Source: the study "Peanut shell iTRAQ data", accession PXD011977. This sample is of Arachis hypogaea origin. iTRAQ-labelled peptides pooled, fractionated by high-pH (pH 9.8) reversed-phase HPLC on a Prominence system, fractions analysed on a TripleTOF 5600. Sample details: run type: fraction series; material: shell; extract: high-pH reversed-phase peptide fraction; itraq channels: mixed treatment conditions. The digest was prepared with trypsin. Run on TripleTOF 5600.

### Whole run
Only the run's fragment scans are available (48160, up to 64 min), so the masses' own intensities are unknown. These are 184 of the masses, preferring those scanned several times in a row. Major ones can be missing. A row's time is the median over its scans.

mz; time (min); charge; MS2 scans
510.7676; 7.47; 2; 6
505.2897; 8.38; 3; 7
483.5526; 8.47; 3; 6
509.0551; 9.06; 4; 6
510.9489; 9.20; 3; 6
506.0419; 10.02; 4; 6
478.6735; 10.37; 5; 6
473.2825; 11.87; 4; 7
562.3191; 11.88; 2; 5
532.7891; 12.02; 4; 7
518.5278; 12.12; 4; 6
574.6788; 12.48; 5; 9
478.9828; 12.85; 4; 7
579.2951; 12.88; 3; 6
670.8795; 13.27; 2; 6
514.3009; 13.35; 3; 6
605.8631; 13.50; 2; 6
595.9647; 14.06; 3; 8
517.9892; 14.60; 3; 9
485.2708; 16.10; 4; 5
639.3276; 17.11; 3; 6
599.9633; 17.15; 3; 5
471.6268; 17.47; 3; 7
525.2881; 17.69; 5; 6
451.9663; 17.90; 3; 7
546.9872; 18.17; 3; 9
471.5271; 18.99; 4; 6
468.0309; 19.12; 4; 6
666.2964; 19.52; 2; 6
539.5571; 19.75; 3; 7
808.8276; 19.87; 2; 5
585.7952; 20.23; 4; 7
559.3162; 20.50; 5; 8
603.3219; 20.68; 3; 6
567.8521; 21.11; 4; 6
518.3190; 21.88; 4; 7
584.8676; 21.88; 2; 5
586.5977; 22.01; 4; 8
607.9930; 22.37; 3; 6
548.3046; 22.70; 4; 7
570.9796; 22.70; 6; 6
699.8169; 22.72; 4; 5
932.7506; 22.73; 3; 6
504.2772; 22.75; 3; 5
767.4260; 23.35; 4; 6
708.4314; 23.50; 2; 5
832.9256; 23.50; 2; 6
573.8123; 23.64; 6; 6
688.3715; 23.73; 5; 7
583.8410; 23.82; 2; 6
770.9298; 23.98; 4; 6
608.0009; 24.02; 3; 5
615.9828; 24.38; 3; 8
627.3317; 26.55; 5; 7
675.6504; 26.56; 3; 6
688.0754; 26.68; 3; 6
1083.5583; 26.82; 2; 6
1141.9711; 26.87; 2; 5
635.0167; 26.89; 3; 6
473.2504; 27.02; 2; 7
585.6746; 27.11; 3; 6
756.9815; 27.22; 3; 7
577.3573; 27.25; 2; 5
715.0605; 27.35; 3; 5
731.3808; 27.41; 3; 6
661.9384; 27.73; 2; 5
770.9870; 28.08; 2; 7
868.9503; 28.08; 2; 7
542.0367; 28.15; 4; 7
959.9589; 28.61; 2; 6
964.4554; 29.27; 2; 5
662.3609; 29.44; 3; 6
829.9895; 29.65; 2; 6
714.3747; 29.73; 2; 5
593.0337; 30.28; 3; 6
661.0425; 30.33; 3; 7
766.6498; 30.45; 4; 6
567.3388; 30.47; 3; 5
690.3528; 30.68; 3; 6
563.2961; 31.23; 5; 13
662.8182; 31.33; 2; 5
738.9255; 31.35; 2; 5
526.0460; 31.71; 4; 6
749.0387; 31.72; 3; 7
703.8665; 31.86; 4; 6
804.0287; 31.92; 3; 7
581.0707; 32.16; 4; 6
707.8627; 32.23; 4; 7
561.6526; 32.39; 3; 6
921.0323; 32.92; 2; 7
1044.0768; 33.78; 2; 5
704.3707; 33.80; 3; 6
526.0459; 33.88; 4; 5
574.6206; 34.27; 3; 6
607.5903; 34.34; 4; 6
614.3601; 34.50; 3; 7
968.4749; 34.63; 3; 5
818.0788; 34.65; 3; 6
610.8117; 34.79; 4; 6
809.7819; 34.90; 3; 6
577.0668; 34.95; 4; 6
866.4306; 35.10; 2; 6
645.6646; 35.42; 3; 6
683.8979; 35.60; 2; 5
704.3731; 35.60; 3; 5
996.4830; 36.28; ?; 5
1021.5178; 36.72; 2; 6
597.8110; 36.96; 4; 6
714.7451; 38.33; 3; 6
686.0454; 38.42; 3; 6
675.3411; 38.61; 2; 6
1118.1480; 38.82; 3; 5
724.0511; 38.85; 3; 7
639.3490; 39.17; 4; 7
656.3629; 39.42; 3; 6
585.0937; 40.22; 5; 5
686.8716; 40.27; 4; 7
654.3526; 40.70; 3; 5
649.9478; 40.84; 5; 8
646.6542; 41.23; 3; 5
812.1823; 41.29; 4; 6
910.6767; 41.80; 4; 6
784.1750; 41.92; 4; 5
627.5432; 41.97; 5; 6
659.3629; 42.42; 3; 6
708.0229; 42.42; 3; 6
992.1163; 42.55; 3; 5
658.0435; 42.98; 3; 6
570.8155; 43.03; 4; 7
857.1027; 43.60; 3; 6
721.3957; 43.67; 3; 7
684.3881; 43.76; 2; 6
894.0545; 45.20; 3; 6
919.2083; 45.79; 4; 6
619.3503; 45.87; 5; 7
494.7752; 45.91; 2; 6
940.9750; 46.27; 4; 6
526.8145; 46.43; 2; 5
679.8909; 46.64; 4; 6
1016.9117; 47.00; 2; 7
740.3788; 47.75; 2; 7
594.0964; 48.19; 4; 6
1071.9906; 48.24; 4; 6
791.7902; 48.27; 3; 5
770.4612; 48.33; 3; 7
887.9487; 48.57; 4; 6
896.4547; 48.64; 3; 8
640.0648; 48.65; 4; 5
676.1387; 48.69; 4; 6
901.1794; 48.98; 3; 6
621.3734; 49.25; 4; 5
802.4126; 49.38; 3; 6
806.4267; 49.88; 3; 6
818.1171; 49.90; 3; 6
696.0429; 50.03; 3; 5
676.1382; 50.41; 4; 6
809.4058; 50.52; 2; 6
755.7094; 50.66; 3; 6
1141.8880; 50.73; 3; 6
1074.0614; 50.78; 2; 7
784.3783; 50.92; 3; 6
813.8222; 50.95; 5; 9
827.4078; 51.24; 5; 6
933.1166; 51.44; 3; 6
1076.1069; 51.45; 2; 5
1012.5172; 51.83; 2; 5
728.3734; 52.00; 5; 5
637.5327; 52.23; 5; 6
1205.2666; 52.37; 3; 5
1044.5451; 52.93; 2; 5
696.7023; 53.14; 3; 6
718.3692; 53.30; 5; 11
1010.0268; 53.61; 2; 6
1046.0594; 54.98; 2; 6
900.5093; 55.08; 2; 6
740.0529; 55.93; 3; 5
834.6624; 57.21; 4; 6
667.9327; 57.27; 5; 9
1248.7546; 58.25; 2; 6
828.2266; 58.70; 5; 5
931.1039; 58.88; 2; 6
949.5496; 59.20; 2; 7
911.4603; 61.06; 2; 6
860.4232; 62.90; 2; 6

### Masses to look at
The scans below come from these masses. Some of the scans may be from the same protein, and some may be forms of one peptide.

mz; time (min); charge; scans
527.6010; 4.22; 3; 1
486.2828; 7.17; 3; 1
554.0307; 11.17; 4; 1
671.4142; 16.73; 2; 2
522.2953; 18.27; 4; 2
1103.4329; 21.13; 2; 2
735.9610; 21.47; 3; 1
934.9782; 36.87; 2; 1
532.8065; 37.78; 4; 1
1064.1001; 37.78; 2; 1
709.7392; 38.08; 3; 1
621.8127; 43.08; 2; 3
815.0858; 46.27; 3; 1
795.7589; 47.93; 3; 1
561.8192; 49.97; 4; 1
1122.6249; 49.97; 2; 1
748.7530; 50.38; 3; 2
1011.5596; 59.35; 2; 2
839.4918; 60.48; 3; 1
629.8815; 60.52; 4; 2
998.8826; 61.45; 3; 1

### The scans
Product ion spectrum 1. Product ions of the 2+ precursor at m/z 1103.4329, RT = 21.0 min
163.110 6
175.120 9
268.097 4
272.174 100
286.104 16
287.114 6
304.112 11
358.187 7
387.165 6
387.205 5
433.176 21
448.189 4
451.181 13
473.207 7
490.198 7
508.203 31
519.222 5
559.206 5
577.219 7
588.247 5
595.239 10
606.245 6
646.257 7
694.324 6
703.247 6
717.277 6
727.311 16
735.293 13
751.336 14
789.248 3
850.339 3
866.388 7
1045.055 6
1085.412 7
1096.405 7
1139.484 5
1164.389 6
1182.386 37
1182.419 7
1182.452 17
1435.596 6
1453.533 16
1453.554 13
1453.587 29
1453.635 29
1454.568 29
Putative peptide: [+42.0106]-SSSFGSSAPPYDDDGSGYDPR (99%)
Source protein: Clathrin light chain (Ahy_B02g061166, A0A445AK76)
Labelled peaks:
* 175.120 = y1
* 272.174 = y2
* 387.205 = y3
* 694.324 = y6
* 751.336 = y7
* 1096.405 = y10
* 1453.587 = y13
* 727.311 = y13 2+
* 304.112 = b3
* 451.181 = b4
* 508.203 = b5
* 595.239 = b6
* 1435.596 = y13-H2O
* 286.104 = b3-H2O
* 433.176 = b4-H2O
* 490.198 = b5-H2O
* 577.219 = b6-H2O
* 735.293 = b8-H2O
* 473.207 = int. PPYD

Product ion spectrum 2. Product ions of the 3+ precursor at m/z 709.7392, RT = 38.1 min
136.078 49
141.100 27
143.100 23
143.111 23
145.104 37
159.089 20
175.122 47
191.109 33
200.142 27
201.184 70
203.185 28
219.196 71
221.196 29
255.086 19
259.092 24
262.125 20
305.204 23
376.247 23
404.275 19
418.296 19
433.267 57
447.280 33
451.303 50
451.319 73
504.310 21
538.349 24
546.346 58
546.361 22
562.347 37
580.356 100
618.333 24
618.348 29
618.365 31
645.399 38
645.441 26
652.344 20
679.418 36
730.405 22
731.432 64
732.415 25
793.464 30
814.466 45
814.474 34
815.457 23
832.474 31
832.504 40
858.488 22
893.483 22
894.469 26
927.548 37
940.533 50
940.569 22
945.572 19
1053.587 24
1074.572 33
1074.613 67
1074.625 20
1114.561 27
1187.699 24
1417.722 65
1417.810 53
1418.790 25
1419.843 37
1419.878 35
Putative peptide: [+304.2054]-QANITIELFNVEK[+304.2054] (99%)
Source protein: a variant or close relative of Protein SIEVE ELEMENT OCCLUSION B (Ahy_A09g043248, A0A445BHW9)
Labelled peaks:
* 451.319 = y1
* 580.356 = y2
* 679.418 = y3
* 793.464 = y4
* 940.533 = y5
* 433.267 = b1
* 504.310 = b2
* 618.348 = b3
* 731.432 = b4
* 832.474 = b5
* 945.572 = b6
* 1074.613 = b7
* 1187.699 = b8
* 562.347 = y2-H2O
* 814.474 = b5-H2O
* 815.457 = b5-NH3
* 927.548 = b6-H2O

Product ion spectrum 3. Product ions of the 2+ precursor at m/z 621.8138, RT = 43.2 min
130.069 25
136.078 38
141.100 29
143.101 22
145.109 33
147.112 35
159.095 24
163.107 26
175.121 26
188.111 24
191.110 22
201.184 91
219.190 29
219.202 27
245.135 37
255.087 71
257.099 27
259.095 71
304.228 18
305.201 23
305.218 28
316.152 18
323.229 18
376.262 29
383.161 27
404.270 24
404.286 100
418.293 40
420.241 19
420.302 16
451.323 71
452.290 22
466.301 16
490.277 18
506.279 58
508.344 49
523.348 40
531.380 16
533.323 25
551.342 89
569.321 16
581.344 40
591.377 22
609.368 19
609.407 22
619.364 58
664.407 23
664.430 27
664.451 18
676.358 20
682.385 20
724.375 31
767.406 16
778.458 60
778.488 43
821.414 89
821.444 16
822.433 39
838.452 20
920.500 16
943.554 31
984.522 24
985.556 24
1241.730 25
Putative peptide: not identified

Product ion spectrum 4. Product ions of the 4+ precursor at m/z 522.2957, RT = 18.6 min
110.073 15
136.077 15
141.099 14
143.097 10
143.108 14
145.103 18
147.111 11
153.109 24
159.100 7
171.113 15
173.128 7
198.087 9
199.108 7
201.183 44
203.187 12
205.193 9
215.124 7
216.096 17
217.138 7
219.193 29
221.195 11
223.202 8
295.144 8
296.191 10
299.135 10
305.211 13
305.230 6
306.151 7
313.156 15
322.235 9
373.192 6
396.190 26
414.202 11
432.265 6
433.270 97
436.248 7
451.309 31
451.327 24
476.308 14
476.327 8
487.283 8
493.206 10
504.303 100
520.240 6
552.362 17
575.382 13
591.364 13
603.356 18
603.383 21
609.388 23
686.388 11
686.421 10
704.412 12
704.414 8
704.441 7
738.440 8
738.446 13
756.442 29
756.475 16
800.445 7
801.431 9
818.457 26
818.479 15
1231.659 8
Putative peptide: [+304.2054]-QAVTNPTNTVFGTK[+304.2054] (99%)
Source protein: a variant or close relative of Heat shock 70 kDa protein, mitochondrial (Ahy_B10g100794, A0A444WXS0)
Labelled peaks:
* 451.327 = y1
* 552.362 = y2
* 609.388 = y3
* 756.442 = y4
* 433.270 = b1
* 504.303 = b2
* 603.383 = b3
* 704.414 = b4
* 818.457 = b5
* 1231.659 = b9
* 296.191 = y3-H2O 2+
* 738.446 = y4-H2O
* 487.283 = b2-NH3
* 686.421 = b4-H2O
* 800.445 = b5-H2O
* 801.431 = b5-NH3
* 476.308 = a2
* 575.382 = a3
* 171.113 = int. AV
* 198.087 = int. TN-H2O
* 199.108 = int. PT
* 216.096 = int. TN
* 305.211 = intact tag

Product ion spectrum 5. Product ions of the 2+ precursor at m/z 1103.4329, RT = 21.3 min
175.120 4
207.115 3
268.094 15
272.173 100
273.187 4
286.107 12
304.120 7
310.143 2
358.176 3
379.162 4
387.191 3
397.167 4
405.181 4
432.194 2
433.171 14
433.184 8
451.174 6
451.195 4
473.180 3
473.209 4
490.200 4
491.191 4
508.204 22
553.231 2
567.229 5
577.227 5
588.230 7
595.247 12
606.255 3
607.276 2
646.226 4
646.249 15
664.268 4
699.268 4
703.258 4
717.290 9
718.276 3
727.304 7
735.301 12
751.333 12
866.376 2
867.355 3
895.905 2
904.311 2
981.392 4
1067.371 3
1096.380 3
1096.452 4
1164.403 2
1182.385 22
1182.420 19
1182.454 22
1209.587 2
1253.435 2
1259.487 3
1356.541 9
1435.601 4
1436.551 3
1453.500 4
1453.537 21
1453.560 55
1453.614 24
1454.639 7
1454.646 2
Same precursor as scan 1 and at about the same time. Recurring here: scan 1's b4, b5, b6, y1, y2, y7, y13 and y13 2+.
Putative peptide: [+42.0106]-SSSFGSSAPPYDDDGSGYDPR (99%)
Source protein: Clathrin light chain (Ahy_B02g061166, A0A445AK76)
Labelled peaks:
* 175.120 = y1
* 272.173 = y2
* 387.191 = y3
* 607.276 = y5
* 751.333 = y7
* 866.376 = y8
* 981.392 = y9
* 1259.487 = y11
* 1356.541 = y12
* 1453.560 = y13
* 727.304 = y13 2+
* 304.120 = b3
* 451.174 = b4
* 508.204 = b5
* 595.247 = b6
* 1435.601 = y13-H2O
* 1436.551 = y13-NH3
* 286.107 = b3-H2O
* 433.171 = b4-H2O
* 490.200 = b5-H2O
* 577.227 = b6-H2O
* 664.268 = b7-H2O
* 735.301 = b8-H2O
* 358.176 = int. PPY
* 379.162 = int. SSFG
* 588.230 = int. PPYDD
* 703.258 = int. PPYDDD

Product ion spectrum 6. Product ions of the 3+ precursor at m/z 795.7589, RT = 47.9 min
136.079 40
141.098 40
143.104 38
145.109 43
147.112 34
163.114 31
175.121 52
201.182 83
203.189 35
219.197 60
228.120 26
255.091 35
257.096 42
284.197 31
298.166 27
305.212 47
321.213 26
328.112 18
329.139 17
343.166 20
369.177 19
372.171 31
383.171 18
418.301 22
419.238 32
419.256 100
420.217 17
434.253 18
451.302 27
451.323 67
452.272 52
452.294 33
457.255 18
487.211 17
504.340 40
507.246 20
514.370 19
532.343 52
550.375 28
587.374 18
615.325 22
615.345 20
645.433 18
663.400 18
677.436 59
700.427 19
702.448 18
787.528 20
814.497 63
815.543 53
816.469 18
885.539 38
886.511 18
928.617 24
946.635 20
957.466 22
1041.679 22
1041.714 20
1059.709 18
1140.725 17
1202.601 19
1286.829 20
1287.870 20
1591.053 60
Putative peptide: [+304.2054]-FYIGGDTSGANIAHYLLLR (90%)
Source protein: 2-hydroxyisoflavanone dehydratase (DS421_19g674220, A0A6B9VE38)
Labelled peaks:
* 175.121 = y1
* 514.370 = y4
* 677.436 = y5
* 814.497 = y6
* 885.539 = y7
* 452.272 = b1
* 615.345 = b2
* 1202.601 = b9
* 700.427 = a3
* 305.212 = intact tag

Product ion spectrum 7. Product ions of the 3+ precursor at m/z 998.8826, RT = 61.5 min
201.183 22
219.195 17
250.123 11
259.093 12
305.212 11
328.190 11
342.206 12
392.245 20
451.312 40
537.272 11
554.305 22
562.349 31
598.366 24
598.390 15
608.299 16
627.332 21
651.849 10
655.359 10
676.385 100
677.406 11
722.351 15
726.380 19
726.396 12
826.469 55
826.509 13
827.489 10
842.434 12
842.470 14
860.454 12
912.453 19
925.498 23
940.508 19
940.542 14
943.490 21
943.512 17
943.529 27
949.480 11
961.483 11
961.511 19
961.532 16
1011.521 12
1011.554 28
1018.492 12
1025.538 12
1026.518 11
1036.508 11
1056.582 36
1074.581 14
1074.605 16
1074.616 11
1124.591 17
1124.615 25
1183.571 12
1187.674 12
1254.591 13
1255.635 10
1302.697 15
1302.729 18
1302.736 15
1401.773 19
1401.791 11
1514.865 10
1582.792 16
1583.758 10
Putative peptide: [+304.2054]-SGLNPSTLLDVLDLGAIANPMFK[+304.2054] (99%)
Source protein: Glyoxylate/succinic semialdehyde reductase (Ahy_A02g009788, A0A445EID0)
Labelled peaks:
* 451.312 = y1
* 598.390 = y2
* 826.469 = y4
* 940.508 = y5
* 1011.554 = y6
* 392.245 = b1
* 562.349 = b3
* 676.385 = b4
* 961.532 = b7
* 1074.605 = b8
* 1187.674 = b9
* 1302.729 = b10
* 1401.791 = b11
* 1514.865 = b12
* 554.305 = y7-NH3 2+
* 842.470 = b6-H2O
* 943.512 = b7-H2O
* 1056.582 = b8-H2O
* 627.332 = int. PSTLLD
* 305.212 = intact tag

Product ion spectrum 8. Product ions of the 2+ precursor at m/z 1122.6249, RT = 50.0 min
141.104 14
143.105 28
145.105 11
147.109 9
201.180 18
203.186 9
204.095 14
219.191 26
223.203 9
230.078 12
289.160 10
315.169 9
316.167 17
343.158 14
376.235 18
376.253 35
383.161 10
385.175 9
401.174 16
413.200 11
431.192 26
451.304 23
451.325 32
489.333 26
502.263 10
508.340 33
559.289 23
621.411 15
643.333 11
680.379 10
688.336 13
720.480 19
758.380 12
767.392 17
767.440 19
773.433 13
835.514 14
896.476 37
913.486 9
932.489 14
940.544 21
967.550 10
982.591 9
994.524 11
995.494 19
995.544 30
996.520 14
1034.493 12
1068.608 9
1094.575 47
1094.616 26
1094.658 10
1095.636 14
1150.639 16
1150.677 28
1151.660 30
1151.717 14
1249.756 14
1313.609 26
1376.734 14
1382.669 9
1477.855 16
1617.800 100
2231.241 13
Putative peptide: [+304.2054]-ALYDEVVPAFDVLGK[+304.2054] (99%)
Source protein: Glyoxylate/succinic semialdehyde reductase (Ahy_A02g009788, A0A445EID0)
Labelled peaks:
* 451.325 = y1
* 508.340 = y2
* 720.480 = y4
* 835.514 = y5
* 982.591 = y6
* 1150.677 = y8
* 1249.756 = y9
* 1477.855 = y11
* 376.253 = b1
* 489.333 = b2
* 896.476 = b5
* 995.544 = b6
* 1094.616 = b7
* 967.550 = a6
* 316.167 = int. PAF
* 431.192 = int. PAFD

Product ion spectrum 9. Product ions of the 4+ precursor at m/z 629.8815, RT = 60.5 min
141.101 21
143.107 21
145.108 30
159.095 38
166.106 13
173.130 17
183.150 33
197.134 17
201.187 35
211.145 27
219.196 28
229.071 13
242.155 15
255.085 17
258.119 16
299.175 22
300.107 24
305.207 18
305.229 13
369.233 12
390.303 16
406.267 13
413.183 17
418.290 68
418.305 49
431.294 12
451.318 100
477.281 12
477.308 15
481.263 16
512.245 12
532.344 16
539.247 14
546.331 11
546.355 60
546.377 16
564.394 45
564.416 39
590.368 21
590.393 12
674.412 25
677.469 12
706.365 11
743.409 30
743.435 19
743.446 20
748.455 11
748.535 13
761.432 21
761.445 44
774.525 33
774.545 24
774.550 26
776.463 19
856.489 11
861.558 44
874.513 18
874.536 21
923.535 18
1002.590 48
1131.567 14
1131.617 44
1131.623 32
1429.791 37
Putative peptide: [+304.2054]-IQQSLQEIQGIISPLLK[+304.2054] (99%)
Source protein: U3 small nucleolar RNA-associated protein 15 C-terminal domain-containing protein (Ahy_A02g005123, A0A445E629)
Labelled peaks:
* 451.318 = y1
* 564.394 = y2
* 774.545 = y4
* 861.558 = y5
* 431.294 = y5 2+
* 418.290 = b1
* 546.355 = b2
* 674.412 = b3
* 761.445 = b4
* 874.536 = b5
* 1002.590 = b6
* 1131.623 = b7
* 1429.791 = b10
* 743.435 = b4-H2O
* 390.303 = a1

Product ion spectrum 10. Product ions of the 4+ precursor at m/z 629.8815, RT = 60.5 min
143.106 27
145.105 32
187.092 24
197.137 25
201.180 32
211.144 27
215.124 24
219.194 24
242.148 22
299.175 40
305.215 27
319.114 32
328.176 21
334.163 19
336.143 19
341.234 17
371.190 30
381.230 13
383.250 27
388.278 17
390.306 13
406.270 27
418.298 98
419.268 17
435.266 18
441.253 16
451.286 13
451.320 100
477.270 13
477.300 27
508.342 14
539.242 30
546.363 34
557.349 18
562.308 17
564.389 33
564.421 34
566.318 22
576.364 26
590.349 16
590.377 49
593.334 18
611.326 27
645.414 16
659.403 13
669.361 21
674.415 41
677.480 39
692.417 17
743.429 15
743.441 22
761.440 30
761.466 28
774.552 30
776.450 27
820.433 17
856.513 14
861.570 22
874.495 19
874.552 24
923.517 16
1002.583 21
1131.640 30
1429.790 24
Same precursor as scan 9 and at about the same time. Shared peaks include scan 9's b3, b4, b6, b7, b10, y1, y4 and y5.
Putative peptide: [+304.2054]-IQQSLQEIQGIISPLLK[+304.2054] (99%)
Source protein: U3 small nucleolar RNA-associated protein 15 C-terminal domain-containing protein (Ahy_A02g005123, A0A445E629)
Labelled peaks:
* 451.320 = y1
* 677.480 = y3
* 774.552 = y4
* 861.570 = y5
* 418.298 = b1
* 546.363 = b2
* 674.415 = b3
* 761.440 = b4
* 1002.583 = b6
* 1131.640 = b7
* 1429.790 = b10
* 743.441 = b4-H2O
* 856.513 = b5-H2O
* 390.306 = a1
* 371.190 = int. LQE
* 305.215 = intact tag

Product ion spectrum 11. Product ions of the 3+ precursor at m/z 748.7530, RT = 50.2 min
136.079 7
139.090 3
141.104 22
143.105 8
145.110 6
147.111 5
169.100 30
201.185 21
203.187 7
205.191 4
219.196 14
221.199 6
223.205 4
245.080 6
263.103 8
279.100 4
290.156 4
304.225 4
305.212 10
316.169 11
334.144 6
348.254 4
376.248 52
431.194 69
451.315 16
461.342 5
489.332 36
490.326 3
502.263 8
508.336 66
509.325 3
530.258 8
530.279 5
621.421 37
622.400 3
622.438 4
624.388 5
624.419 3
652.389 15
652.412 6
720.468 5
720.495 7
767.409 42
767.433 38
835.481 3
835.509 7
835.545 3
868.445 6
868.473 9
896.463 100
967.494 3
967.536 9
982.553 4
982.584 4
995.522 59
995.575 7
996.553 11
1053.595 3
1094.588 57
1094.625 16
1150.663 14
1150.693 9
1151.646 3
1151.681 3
Same neutral mass as scan 8, in a different charge state and at about the same time. Recurring here: scan 8's b5, b6, y1, y2, y4, y5, y6 and y8.
Putative peptide: [+304.2054]-ALYDEVVPAFDVLGK[+304.2054] (99%)
Source protein: Glyoxylate/succinic semialdehyde reductase (Ahy_A02g009788, A0A445EID0)
Labelled peaks:
* 451.315 = y1
* 508.336 = y2
* 621.421 = y3
* 720.495 = y4
* 835.509 = y5
* 982.584 = y6
* 1150.663 = y8
* 376.248 = b1
* 489.332 = b2
* 652.389 = b3
* 767.433 = b4
* 896.463 = b5
* 995.522 = b6
* 1094.588 = b7
* 490.326 = y2-H2O
* 348.254 = a1
* 461.342 = a2
* 624.388 = a3
* 868.473 = a5
* 967.536 = a6
* 263.103 = int. FD
* 530.258 = int. PAFDV
* 305.212 = intact tag

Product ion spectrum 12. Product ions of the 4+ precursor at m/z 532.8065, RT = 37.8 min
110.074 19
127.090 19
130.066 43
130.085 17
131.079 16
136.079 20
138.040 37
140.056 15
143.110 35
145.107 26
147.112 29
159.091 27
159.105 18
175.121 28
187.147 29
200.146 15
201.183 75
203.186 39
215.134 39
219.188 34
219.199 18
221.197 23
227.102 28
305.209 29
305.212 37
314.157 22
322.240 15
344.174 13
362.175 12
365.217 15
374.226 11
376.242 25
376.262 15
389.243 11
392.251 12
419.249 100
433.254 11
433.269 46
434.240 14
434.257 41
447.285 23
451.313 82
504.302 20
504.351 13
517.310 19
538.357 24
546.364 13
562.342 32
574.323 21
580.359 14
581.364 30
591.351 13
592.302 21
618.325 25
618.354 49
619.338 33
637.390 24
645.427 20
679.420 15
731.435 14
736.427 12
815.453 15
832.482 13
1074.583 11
Putative peptide: [+304.2054]-QANITIELFNVEK[+304.2054] as its M+1 isotope (95%)
Source protein: a variant or close relative of Protein SIEVE ELEMENT OCCLUSION B (Ahy_A09g043248, A0A445BHW9)
Labelled peaks:
* 451.313 = y1
* 580.359 = y2
* 679.420 = y3
* 433.269 = b1
* 504.302 = b2
* 618.354 = b3
* 731.435 = b4
* 832.482 = b5
* 562.342 = y2-H2O
* 815.453 = b5-NH3
* 305.212 = intact tag
* 581.364 = y2 13C

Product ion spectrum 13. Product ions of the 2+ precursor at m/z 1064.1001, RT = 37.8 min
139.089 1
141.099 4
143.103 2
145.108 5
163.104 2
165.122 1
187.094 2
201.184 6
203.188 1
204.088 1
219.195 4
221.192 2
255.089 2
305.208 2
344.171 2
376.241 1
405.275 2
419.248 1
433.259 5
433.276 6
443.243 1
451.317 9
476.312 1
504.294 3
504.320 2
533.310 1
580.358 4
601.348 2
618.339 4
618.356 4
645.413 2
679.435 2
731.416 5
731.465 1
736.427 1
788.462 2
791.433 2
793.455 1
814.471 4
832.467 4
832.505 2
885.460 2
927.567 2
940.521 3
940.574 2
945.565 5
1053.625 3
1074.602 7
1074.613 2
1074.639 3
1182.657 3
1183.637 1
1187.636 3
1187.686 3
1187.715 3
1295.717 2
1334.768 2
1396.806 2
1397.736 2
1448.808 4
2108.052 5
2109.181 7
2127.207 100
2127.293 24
Same neutral mass as scan 2, at another charge and at about the same time. Recurring here: scan 2's b1, b3, b5, b6, b7, b8, y1 and y2.
Putative peptide: [+304.2054]-QANITIELFNVEK[+304.2054] (99%)
Source protein: a variant or close relative of Protein SIEVE ELEMENT OCCLUSION B (Ahy_A09g043248, A0A445BHW9)
Labelled peaks:
* 451.317 = y1
* 580.358 = y2
* 679.435 = y3
* 1053.625 = y6
* 1182.657 = y7
* 1396.806 = y9
* 433.276 = b1
* 618.356 = b3
* 832.467 = b5
* 945.565 = b6
* 1074.613 = b7
* 1187.686 = b8
* 1334.768 = b9
* 1448.808 = b10
* 814.471 = b5-H2O
* 927.567 = b6-H2O
* 405.275 = a1
* 476.312 = a2

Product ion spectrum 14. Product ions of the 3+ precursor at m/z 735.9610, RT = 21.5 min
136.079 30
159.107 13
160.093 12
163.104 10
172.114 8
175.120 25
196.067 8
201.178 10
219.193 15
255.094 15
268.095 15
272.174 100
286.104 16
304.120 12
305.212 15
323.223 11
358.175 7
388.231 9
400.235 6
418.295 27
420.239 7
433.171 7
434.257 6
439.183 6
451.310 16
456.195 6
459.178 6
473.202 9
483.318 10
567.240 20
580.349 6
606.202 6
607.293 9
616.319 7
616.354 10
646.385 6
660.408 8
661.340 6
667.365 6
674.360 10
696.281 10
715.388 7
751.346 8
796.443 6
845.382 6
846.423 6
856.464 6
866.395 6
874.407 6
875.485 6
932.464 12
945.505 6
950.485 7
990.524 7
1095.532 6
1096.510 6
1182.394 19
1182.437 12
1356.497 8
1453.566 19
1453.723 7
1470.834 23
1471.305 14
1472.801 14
The same neutral mass as scan 1, at another charge and at about the same time. Shared peaks include that scan's b3, y1, y2, y7 and y13.
Putative peptide: [+42.0106]-SSSFGSSAPPYDDDGSGYDPR (90%)
Source protein: Clathrin light chain (Ahy_B02g061166, A0A445AK76)
Labelled peaks:
* 175.120 = y1
* 272.174 = y2
* 607.293 = y5
* 751.346 = y7
* 1453.566 = y13
* 304.120 = b3
* 286.104 = b3-H2O
* 433.171 = b4-H2O
* 136.079 = immonium Y

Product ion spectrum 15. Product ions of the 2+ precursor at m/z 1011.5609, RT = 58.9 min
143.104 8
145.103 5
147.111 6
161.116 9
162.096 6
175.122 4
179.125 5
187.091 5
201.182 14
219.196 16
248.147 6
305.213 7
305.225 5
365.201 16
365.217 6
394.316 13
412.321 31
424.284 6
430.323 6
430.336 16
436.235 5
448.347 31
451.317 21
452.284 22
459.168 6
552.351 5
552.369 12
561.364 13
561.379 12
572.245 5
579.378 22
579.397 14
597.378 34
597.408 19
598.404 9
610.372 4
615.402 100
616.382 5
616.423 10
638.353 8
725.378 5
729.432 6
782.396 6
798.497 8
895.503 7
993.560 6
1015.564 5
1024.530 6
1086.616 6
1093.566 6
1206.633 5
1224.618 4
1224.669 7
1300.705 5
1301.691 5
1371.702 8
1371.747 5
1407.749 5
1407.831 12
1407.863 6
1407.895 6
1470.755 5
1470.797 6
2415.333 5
Putative peptide: [+304.2054]-FWSGIESLFVTK[+304.2054] (99%)
Source protein: Protein SIEVE ELEMENT OCCLUSION B (Ahy_A09g043248, A0A445BHW9)
Labelled peaks:
* 451.317 = y1
* 552.369 = y2
* 798.497 = y4
* 452.284 = b1
* 638.353 = b2
* 725.378 = b3
* 895.503 = b5
* 1024.530 = b6
* 1224.669 = b8
* 1371.747 = b9
* 1470.797 = b10
* 1093.566 = b7-H2O
* 1206.633 = b8-H2O
* 424.284 = a1
* 610.372 = a2
* 305.213 = intact tag

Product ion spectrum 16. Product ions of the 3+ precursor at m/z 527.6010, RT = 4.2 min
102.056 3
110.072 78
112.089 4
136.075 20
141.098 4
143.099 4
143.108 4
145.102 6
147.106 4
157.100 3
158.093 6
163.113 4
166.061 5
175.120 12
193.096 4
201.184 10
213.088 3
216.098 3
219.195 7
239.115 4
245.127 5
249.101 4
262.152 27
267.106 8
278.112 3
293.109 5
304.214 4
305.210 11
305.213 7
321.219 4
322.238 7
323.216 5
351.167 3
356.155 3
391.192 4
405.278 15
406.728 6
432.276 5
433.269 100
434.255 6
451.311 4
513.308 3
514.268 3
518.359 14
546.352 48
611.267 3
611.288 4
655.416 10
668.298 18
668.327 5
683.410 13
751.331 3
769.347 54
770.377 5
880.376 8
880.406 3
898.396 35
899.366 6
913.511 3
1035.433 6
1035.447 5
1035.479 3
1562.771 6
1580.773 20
Putative peptide: [+304.2054]-QIHETGGYESR (99%)
Source protein: phenylalanine--tRNA ligase (Ahy_B03g068108, A0A445A8T5)
Labelled peaks:
* 175.120 = y1
* 262.152 = y2
* 391.192 = y3
* 611.288 = y5
* 668.298 = y6
* 769.347 = y7
* 898.396 = y8
* 1035.447 = y9
* 433.269 = b1
* 546.352 = b2
* 683.410 = b3
* 406.728 = b4 2+
* 913.511 = b5
* 514.268 = b7 2+
* 158.093 = y1-NH3
* 245.127 = y2-NH3
* 751.331 = y7-H2O
* 880.376 = y8-H2O
* 405.278 = a1
* 518.359 = a2
* 655.416 = a3
* 216.098 = int. TGG
* 239.115 = int. HE-CO
* 267.106 = int. HE
* 278.112 = int. GGY
* 102.056 = immonium E
* 110.072 = immonium H
* 136.075 = immonium Y
* 305.213 = intact tag

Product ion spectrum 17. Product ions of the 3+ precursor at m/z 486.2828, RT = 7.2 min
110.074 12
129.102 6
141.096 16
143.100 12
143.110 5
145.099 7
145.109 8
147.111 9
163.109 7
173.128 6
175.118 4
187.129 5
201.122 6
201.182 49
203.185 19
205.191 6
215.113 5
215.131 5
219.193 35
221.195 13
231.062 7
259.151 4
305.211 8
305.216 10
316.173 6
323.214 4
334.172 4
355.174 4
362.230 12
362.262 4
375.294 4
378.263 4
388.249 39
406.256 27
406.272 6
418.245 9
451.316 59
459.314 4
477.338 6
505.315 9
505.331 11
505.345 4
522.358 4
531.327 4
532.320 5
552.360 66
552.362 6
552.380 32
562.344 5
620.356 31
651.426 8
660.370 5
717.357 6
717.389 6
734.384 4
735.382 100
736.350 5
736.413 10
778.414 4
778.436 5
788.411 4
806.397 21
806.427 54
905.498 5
Putative peptide: [+304.2054]-TVDDAVTK[+304.2054] (99%)
Source protein: Protein SIEVE ELEMENT OCCLUSION B (Ahy_A09g043248, A0A445BHW9)
Labelled peaks:
* 451.316 = y1
* 552.362 = y2
* 651.426 = y3
* 406.256 = b1
* 505.331 = b2
* 620.356 = b3
* 735.382 = b4
* 806.427 = b5
* 905.498 = b6
* 788.411 = b5-H2O
* 378.263 = a1
* 477.338 = a2
* 305.211 = intact tag

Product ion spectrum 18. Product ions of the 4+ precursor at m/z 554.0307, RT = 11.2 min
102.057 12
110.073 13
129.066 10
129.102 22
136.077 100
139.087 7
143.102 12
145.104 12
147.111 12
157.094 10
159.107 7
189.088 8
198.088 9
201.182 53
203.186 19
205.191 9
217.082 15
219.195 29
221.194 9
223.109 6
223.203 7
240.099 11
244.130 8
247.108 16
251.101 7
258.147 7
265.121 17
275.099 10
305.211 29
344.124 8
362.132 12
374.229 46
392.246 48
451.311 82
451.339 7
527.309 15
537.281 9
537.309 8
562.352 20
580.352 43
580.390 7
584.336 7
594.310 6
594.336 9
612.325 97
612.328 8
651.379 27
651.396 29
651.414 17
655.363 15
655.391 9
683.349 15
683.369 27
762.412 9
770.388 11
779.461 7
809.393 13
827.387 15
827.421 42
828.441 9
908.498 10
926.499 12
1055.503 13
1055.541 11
Putative peptide: [+304.2054]-SYGASGVEYSEQAEK[+304.2054] (99%)
Source protein: Formate--tetrahydrofolate ligase (Ahy_A09g041768, A0A445BDW2)
Labelled peaks:
* 451.311 = y1
* 580.352 = y2
* 651.396 = y3
* 779.461 = y4
* 908.498 = y5
* 392.246 = b1
* 612.328 = b3
* 683.369 = b4
* 770.388 = b5
* 827.421 = b6
* 926.499 = b7
* 1055.541 = b8
* 562.352 = y2-H2O
* 594.310 = b3-H2O
* 527.309 = a2
* 584.336 = a3
* 244.130 = int. SGV
* 102.057 = immonium E
* 136.077 = immonium Y
* 305.211 = intact tag

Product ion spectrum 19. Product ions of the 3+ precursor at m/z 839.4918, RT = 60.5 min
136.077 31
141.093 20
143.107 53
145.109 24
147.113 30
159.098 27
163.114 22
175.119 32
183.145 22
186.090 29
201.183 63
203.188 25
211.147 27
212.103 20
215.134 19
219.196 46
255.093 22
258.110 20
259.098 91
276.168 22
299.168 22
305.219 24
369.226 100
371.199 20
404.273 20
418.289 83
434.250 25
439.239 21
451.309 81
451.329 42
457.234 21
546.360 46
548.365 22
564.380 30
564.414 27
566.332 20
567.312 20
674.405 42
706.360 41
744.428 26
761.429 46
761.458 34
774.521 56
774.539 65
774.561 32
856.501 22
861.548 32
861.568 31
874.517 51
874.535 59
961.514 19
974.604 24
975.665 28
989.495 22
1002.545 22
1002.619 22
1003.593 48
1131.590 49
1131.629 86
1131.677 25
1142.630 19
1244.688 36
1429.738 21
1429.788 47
The same neutral mass as scan 9, in a different charge state and at about the same time. Shared peaks include scan 9's b3, b4, b5, b7, b10, y1, y4 and y5.
Putative peptide: [+304.2054]-IQQSLQEIQGIISPLLK[+304.2054] (90%)
Source protein: U3 small nucleolar RNA-associated protein 15 C-terminal domain-containing protein (Ahy_A02g005123, A0A445E629)
Labelled peaks:
* 451.309 = y1
* 564.414 = y2
* 774.539 = y4
* 861.568 = y5
* 418.289 = b1
* 546.360 = b2
* 674.405 = b3
* 761.458 = b4
* 874.535 = b5
* 1131.629 = b7
* 1429.788 = b10
* 564.380 = y8-NH3 2+
* 744.428 = b4-NH3
* 299.168 = int. IQG

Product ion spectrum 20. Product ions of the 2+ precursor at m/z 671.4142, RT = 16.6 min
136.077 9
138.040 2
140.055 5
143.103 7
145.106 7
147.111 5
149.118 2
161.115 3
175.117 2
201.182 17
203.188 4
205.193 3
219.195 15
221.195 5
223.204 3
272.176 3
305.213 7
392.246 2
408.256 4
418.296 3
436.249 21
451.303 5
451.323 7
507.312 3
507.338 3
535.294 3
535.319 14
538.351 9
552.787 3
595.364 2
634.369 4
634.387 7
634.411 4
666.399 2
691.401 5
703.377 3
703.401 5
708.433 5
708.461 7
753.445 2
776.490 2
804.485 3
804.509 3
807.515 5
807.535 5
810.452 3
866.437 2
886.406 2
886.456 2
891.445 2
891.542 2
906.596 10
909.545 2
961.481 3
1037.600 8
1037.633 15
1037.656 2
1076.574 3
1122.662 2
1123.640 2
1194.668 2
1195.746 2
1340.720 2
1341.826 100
Putative peptide: [+304.2054]-MVVGISK[+304.2054] (95%)
Source protein: Formate--tetrahydrofolate ligase (Ahy_A09g041768, A0A445BDW2)
Labelled peaks:
* 451.323 = y1
* 538.351 = y2
* 708.461 = y4
* 807.515 = y5
* 906.596 = y6
* 436.249 = b1
* 535.319 = b2
* 634.387 = b3
* 691.401 = b4
* 804.485 = b5
* 891.542 = b6
* 634.411 = y3-NH3
* 408.256 = a1
* 1341.826 = p
* 305.213 = intact tag

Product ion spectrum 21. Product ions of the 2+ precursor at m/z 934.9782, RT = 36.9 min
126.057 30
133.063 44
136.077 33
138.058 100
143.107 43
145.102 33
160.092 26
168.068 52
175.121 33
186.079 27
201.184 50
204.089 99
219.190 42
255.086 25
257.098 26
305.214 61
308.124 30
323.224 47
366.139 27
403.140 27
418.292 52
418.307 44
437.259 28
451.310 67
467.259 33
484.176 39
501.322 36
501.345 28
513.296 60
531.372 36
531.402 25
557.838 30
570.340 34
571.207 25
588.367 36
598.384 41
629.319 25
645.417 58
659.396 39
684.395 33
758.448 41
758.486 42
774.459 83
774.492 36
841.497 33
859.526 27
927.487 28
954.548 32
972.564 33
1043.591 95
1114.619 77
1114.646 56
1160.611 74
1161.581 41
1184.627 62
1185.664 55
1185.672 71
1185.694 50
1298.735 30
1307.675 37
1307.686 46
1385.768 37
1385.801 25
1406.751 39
Putative peptide: [+304.2054]-IINEPTAAALSYGMN (99%)
Source protein: Heat shock 70 kDa protein, mitochondrial (Ahy_B10g100794, A0A444WXS0)
Labelled peaks:
* 133.063 = y1
* 484.176 = y4
* 571.207 = y5
* 418.292 = b1
* 531.372 = b2
* 645.417 = b3
* 774.459 = b4
* 972.564 = b6
* 1043.591 = b7
* 1114.646 = b8
* 1185.672 = b9
* 1298.735 = b10
* 1385.801 = b11
* 954.548 = b6-H2O
* 136.077 = immonium Y

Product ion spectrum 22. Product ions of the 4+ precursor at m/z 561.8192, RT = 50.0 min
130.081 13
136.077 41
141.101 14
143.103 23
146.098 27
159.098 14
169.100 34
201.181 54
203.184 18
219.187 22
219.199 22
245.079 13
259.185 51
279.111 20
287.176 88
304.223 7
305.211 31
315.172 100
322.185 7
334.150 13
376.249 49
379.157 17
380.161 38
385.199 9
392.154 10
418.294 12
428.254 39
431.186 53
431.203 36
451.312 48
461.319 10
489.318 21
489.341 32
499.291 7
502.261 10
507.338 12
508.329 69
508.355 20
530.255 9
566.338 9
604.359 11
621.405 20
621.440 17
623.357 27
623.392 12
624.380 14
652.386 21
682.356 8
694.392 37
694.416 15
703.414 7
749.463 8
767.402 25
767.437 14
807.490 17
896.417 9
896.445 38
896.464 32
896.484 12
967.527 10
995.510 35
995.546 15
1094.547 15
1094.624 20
The same neutral mass as scan 11, in a different charge state and at about the same time. Recurring here: that scan's b1, b2, b3, b4, b5, y1 and y2.
Putative peptide: [+304.2054]-ALYDEVVPAFDVLGK[+304.2054] (99%)
Source protein: Glyoxylate/succinic semialdehyde reductase (Ahy_A02g009788, A0A445EID0)
Labelled peaks:
* 451.312 = y1
* 508.329 = y2
* 376.249 = b1
* 489.341 = b2
* 652.386 = b3
* 767.437 = b4
* 896.464 = b5
* 995.546 = b6
* 1094.624 = b7
* 530.255 = int. PAFDV
* 136.077 = immonium Y
* 305.211 = intact tag

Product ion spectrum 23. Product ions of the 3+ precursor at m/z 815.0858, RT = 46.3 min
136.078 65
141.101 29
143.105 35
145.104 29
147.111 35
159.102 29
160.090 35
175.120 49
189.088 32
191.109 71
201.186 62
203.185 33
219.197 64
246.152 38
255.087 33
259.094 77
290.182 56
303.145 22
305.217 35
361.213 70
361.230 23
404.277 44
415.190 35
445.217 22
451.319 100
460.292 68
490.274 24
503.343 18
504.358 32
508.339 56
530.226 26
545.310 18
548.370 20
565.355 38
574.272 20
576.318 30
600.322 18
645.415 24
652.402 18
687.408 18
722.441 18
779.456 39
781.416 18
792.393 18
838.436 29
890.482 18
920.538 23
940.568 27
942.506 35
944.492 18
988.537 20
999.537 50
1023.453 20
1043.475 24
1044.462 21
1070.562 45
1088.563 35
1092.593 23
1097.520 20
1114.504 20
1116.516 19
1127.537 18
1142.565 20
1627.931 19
Putative peptide: no peptide assigned

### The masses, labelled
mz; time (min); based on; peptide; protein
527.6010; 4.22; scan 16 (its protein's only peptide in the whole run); [+304.2054]-QIHETGGYESR; phenylalanine--tRNA ligase (A0A445A8T5) (rests on one peptide)
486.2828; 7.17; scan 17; [+304.2054]-TVDDAVTK[+304.2054]; Protein SIEVE ELEMENT OCCLUSION B (A0A445BHW9)
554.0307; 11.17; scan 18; [+304.2054]-SYGASGVEYSEQAEK[+304.2054]; Formate--tetrahydrofolate ligase (A0A445BDW2)
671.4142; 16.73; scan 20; [+304.2054]-MVVGISK[+304.2054]; Formate--tetrahydrofolate ligase (A0A445BDW2)
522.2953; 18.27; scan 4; [+304.2054]-QAVTNPTNTVFGTK[+304.2054]; a variant or close relative of Heat shock 70 kDa protein, mitochondrial (A0A444WXS0)
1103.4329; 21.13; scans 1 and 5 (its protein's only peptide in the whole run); [+42.0106]-SSSFGSSAPPYDDDGSGYDPR; Clathrin light chain (A0A445AK76) (rests on one peptide)
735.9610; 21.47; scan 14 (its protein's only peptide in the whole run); [+42.0106]-SSSFGSSAPPYDDDGSGYDPR; Clathrin light chain (A0A445AK76) (rests on one peptide)
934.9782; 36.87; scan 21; [+304.2054]-IINEPTAAALSYGMN; Heat shock 70 kDa protein, mitochondrial (A0A444WXS0)
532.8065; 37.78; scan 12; [+304.2054]-QANITIELFNVEK[+304.2054] as its M+1 isotope; a variant or close relative of Protein SIEVE ELEMENT OCCLUSION B (A0A445BHW9)
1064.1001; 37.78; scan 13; [+304.2054]-QANITIELFNVEK[+304.2054]; a variant or close relative of Protein SIEVE ELEMENT OCCLUSION B (A0A445BHW9)
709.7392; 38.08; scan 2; [+304.2054]-QANITIELFNVEK[+304.2054]; a variant or close relative of Protein SIEVE ELEMENT OCCLUSION B (A0A445BHW9)
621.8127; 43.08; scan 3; no label; -
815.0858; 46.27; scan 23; no label; -
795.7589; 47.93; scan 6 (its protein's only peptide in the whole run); [+304.2054]-FYIGGDTSGANIAHYLLLR; 2-hydroxyisoflavanone dehydratase (A0A6B9VE38) (rests on one peptide)
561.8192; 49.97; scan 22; [+304.2054]-ALYDEVVPAFDVLGK[+304.2054]; Glyoxylate/succinic semialdehyde reductase (A0A445EID0)
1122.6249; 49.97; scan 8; [+304.2054]-ALYDEVVPAFDVLGK[+304.2054]; Glyoxylate/succinic semialdehyde reductase (A0A445EID0)
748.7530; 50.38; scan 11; [+304.2054]-ALYDEVVPAFDVLGK[+304.2054]; Glyoxylate/succinic semialdehyde reductase (A0A445EID0)
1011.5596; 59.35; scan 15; [+304.2054]-FWSGIESLFVTK[+304.2054]; Protein SIEVE ELEMENT OCCLUSION B (A0A445BHW9)
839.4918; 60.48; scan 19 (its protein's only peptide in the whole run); [+304.2054]-IQQSLQEIQGIISPLLK[+304.2054]; U3 small nucleolar RNA-associated protein 15 C-terminal domain-containing protein (A0A445E629) (rests on one peptide)
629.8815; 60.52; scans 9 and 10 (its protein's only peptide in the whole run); [+304.2054]-IQQSLQEIQGIISPLLK[+304.2054]; U3 small nucleolar RNA-associated protein 15 C-terminal domain-containing protein (A0A445E629) (rests on one peptide)
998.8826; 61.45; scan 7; [+304.2054]-SGLNPSTLLDVLDLGAIANPMFK[+304.2054]; Glyoxylate/succinic semialdehyde reductase (A0A445EID0)

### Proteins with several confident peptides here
- Scans 2, 12, 13, 15 and 17: 3 peptides of Protein SIEVE ELEMENT OCCLUSION B (Ahy_A09g043248, A0A445BHW9) or of its close relatives.
- Scans 4 and 21: 2 peptides of Heat shock 70 kDa protein, mitochondrial (Ahy_B10g100794, A0A444WXS0) or of its close relatives.
- Scans 7, 8, 11 and 22: 2 peptides of Glyoxylate/succinic semialdehyde reductase (Ahy_A02g009788, A0A445EID0). These scans cover residues 141-155 and 194-216 of its 291 residues.
- Scans 18 and 20: 2 peptides of Formate--tetrahydrofolate ligase (Ahy_A09g041768, A0A445BDW2). These scans cover residues 290-296 and 534-548 of its 636 residues.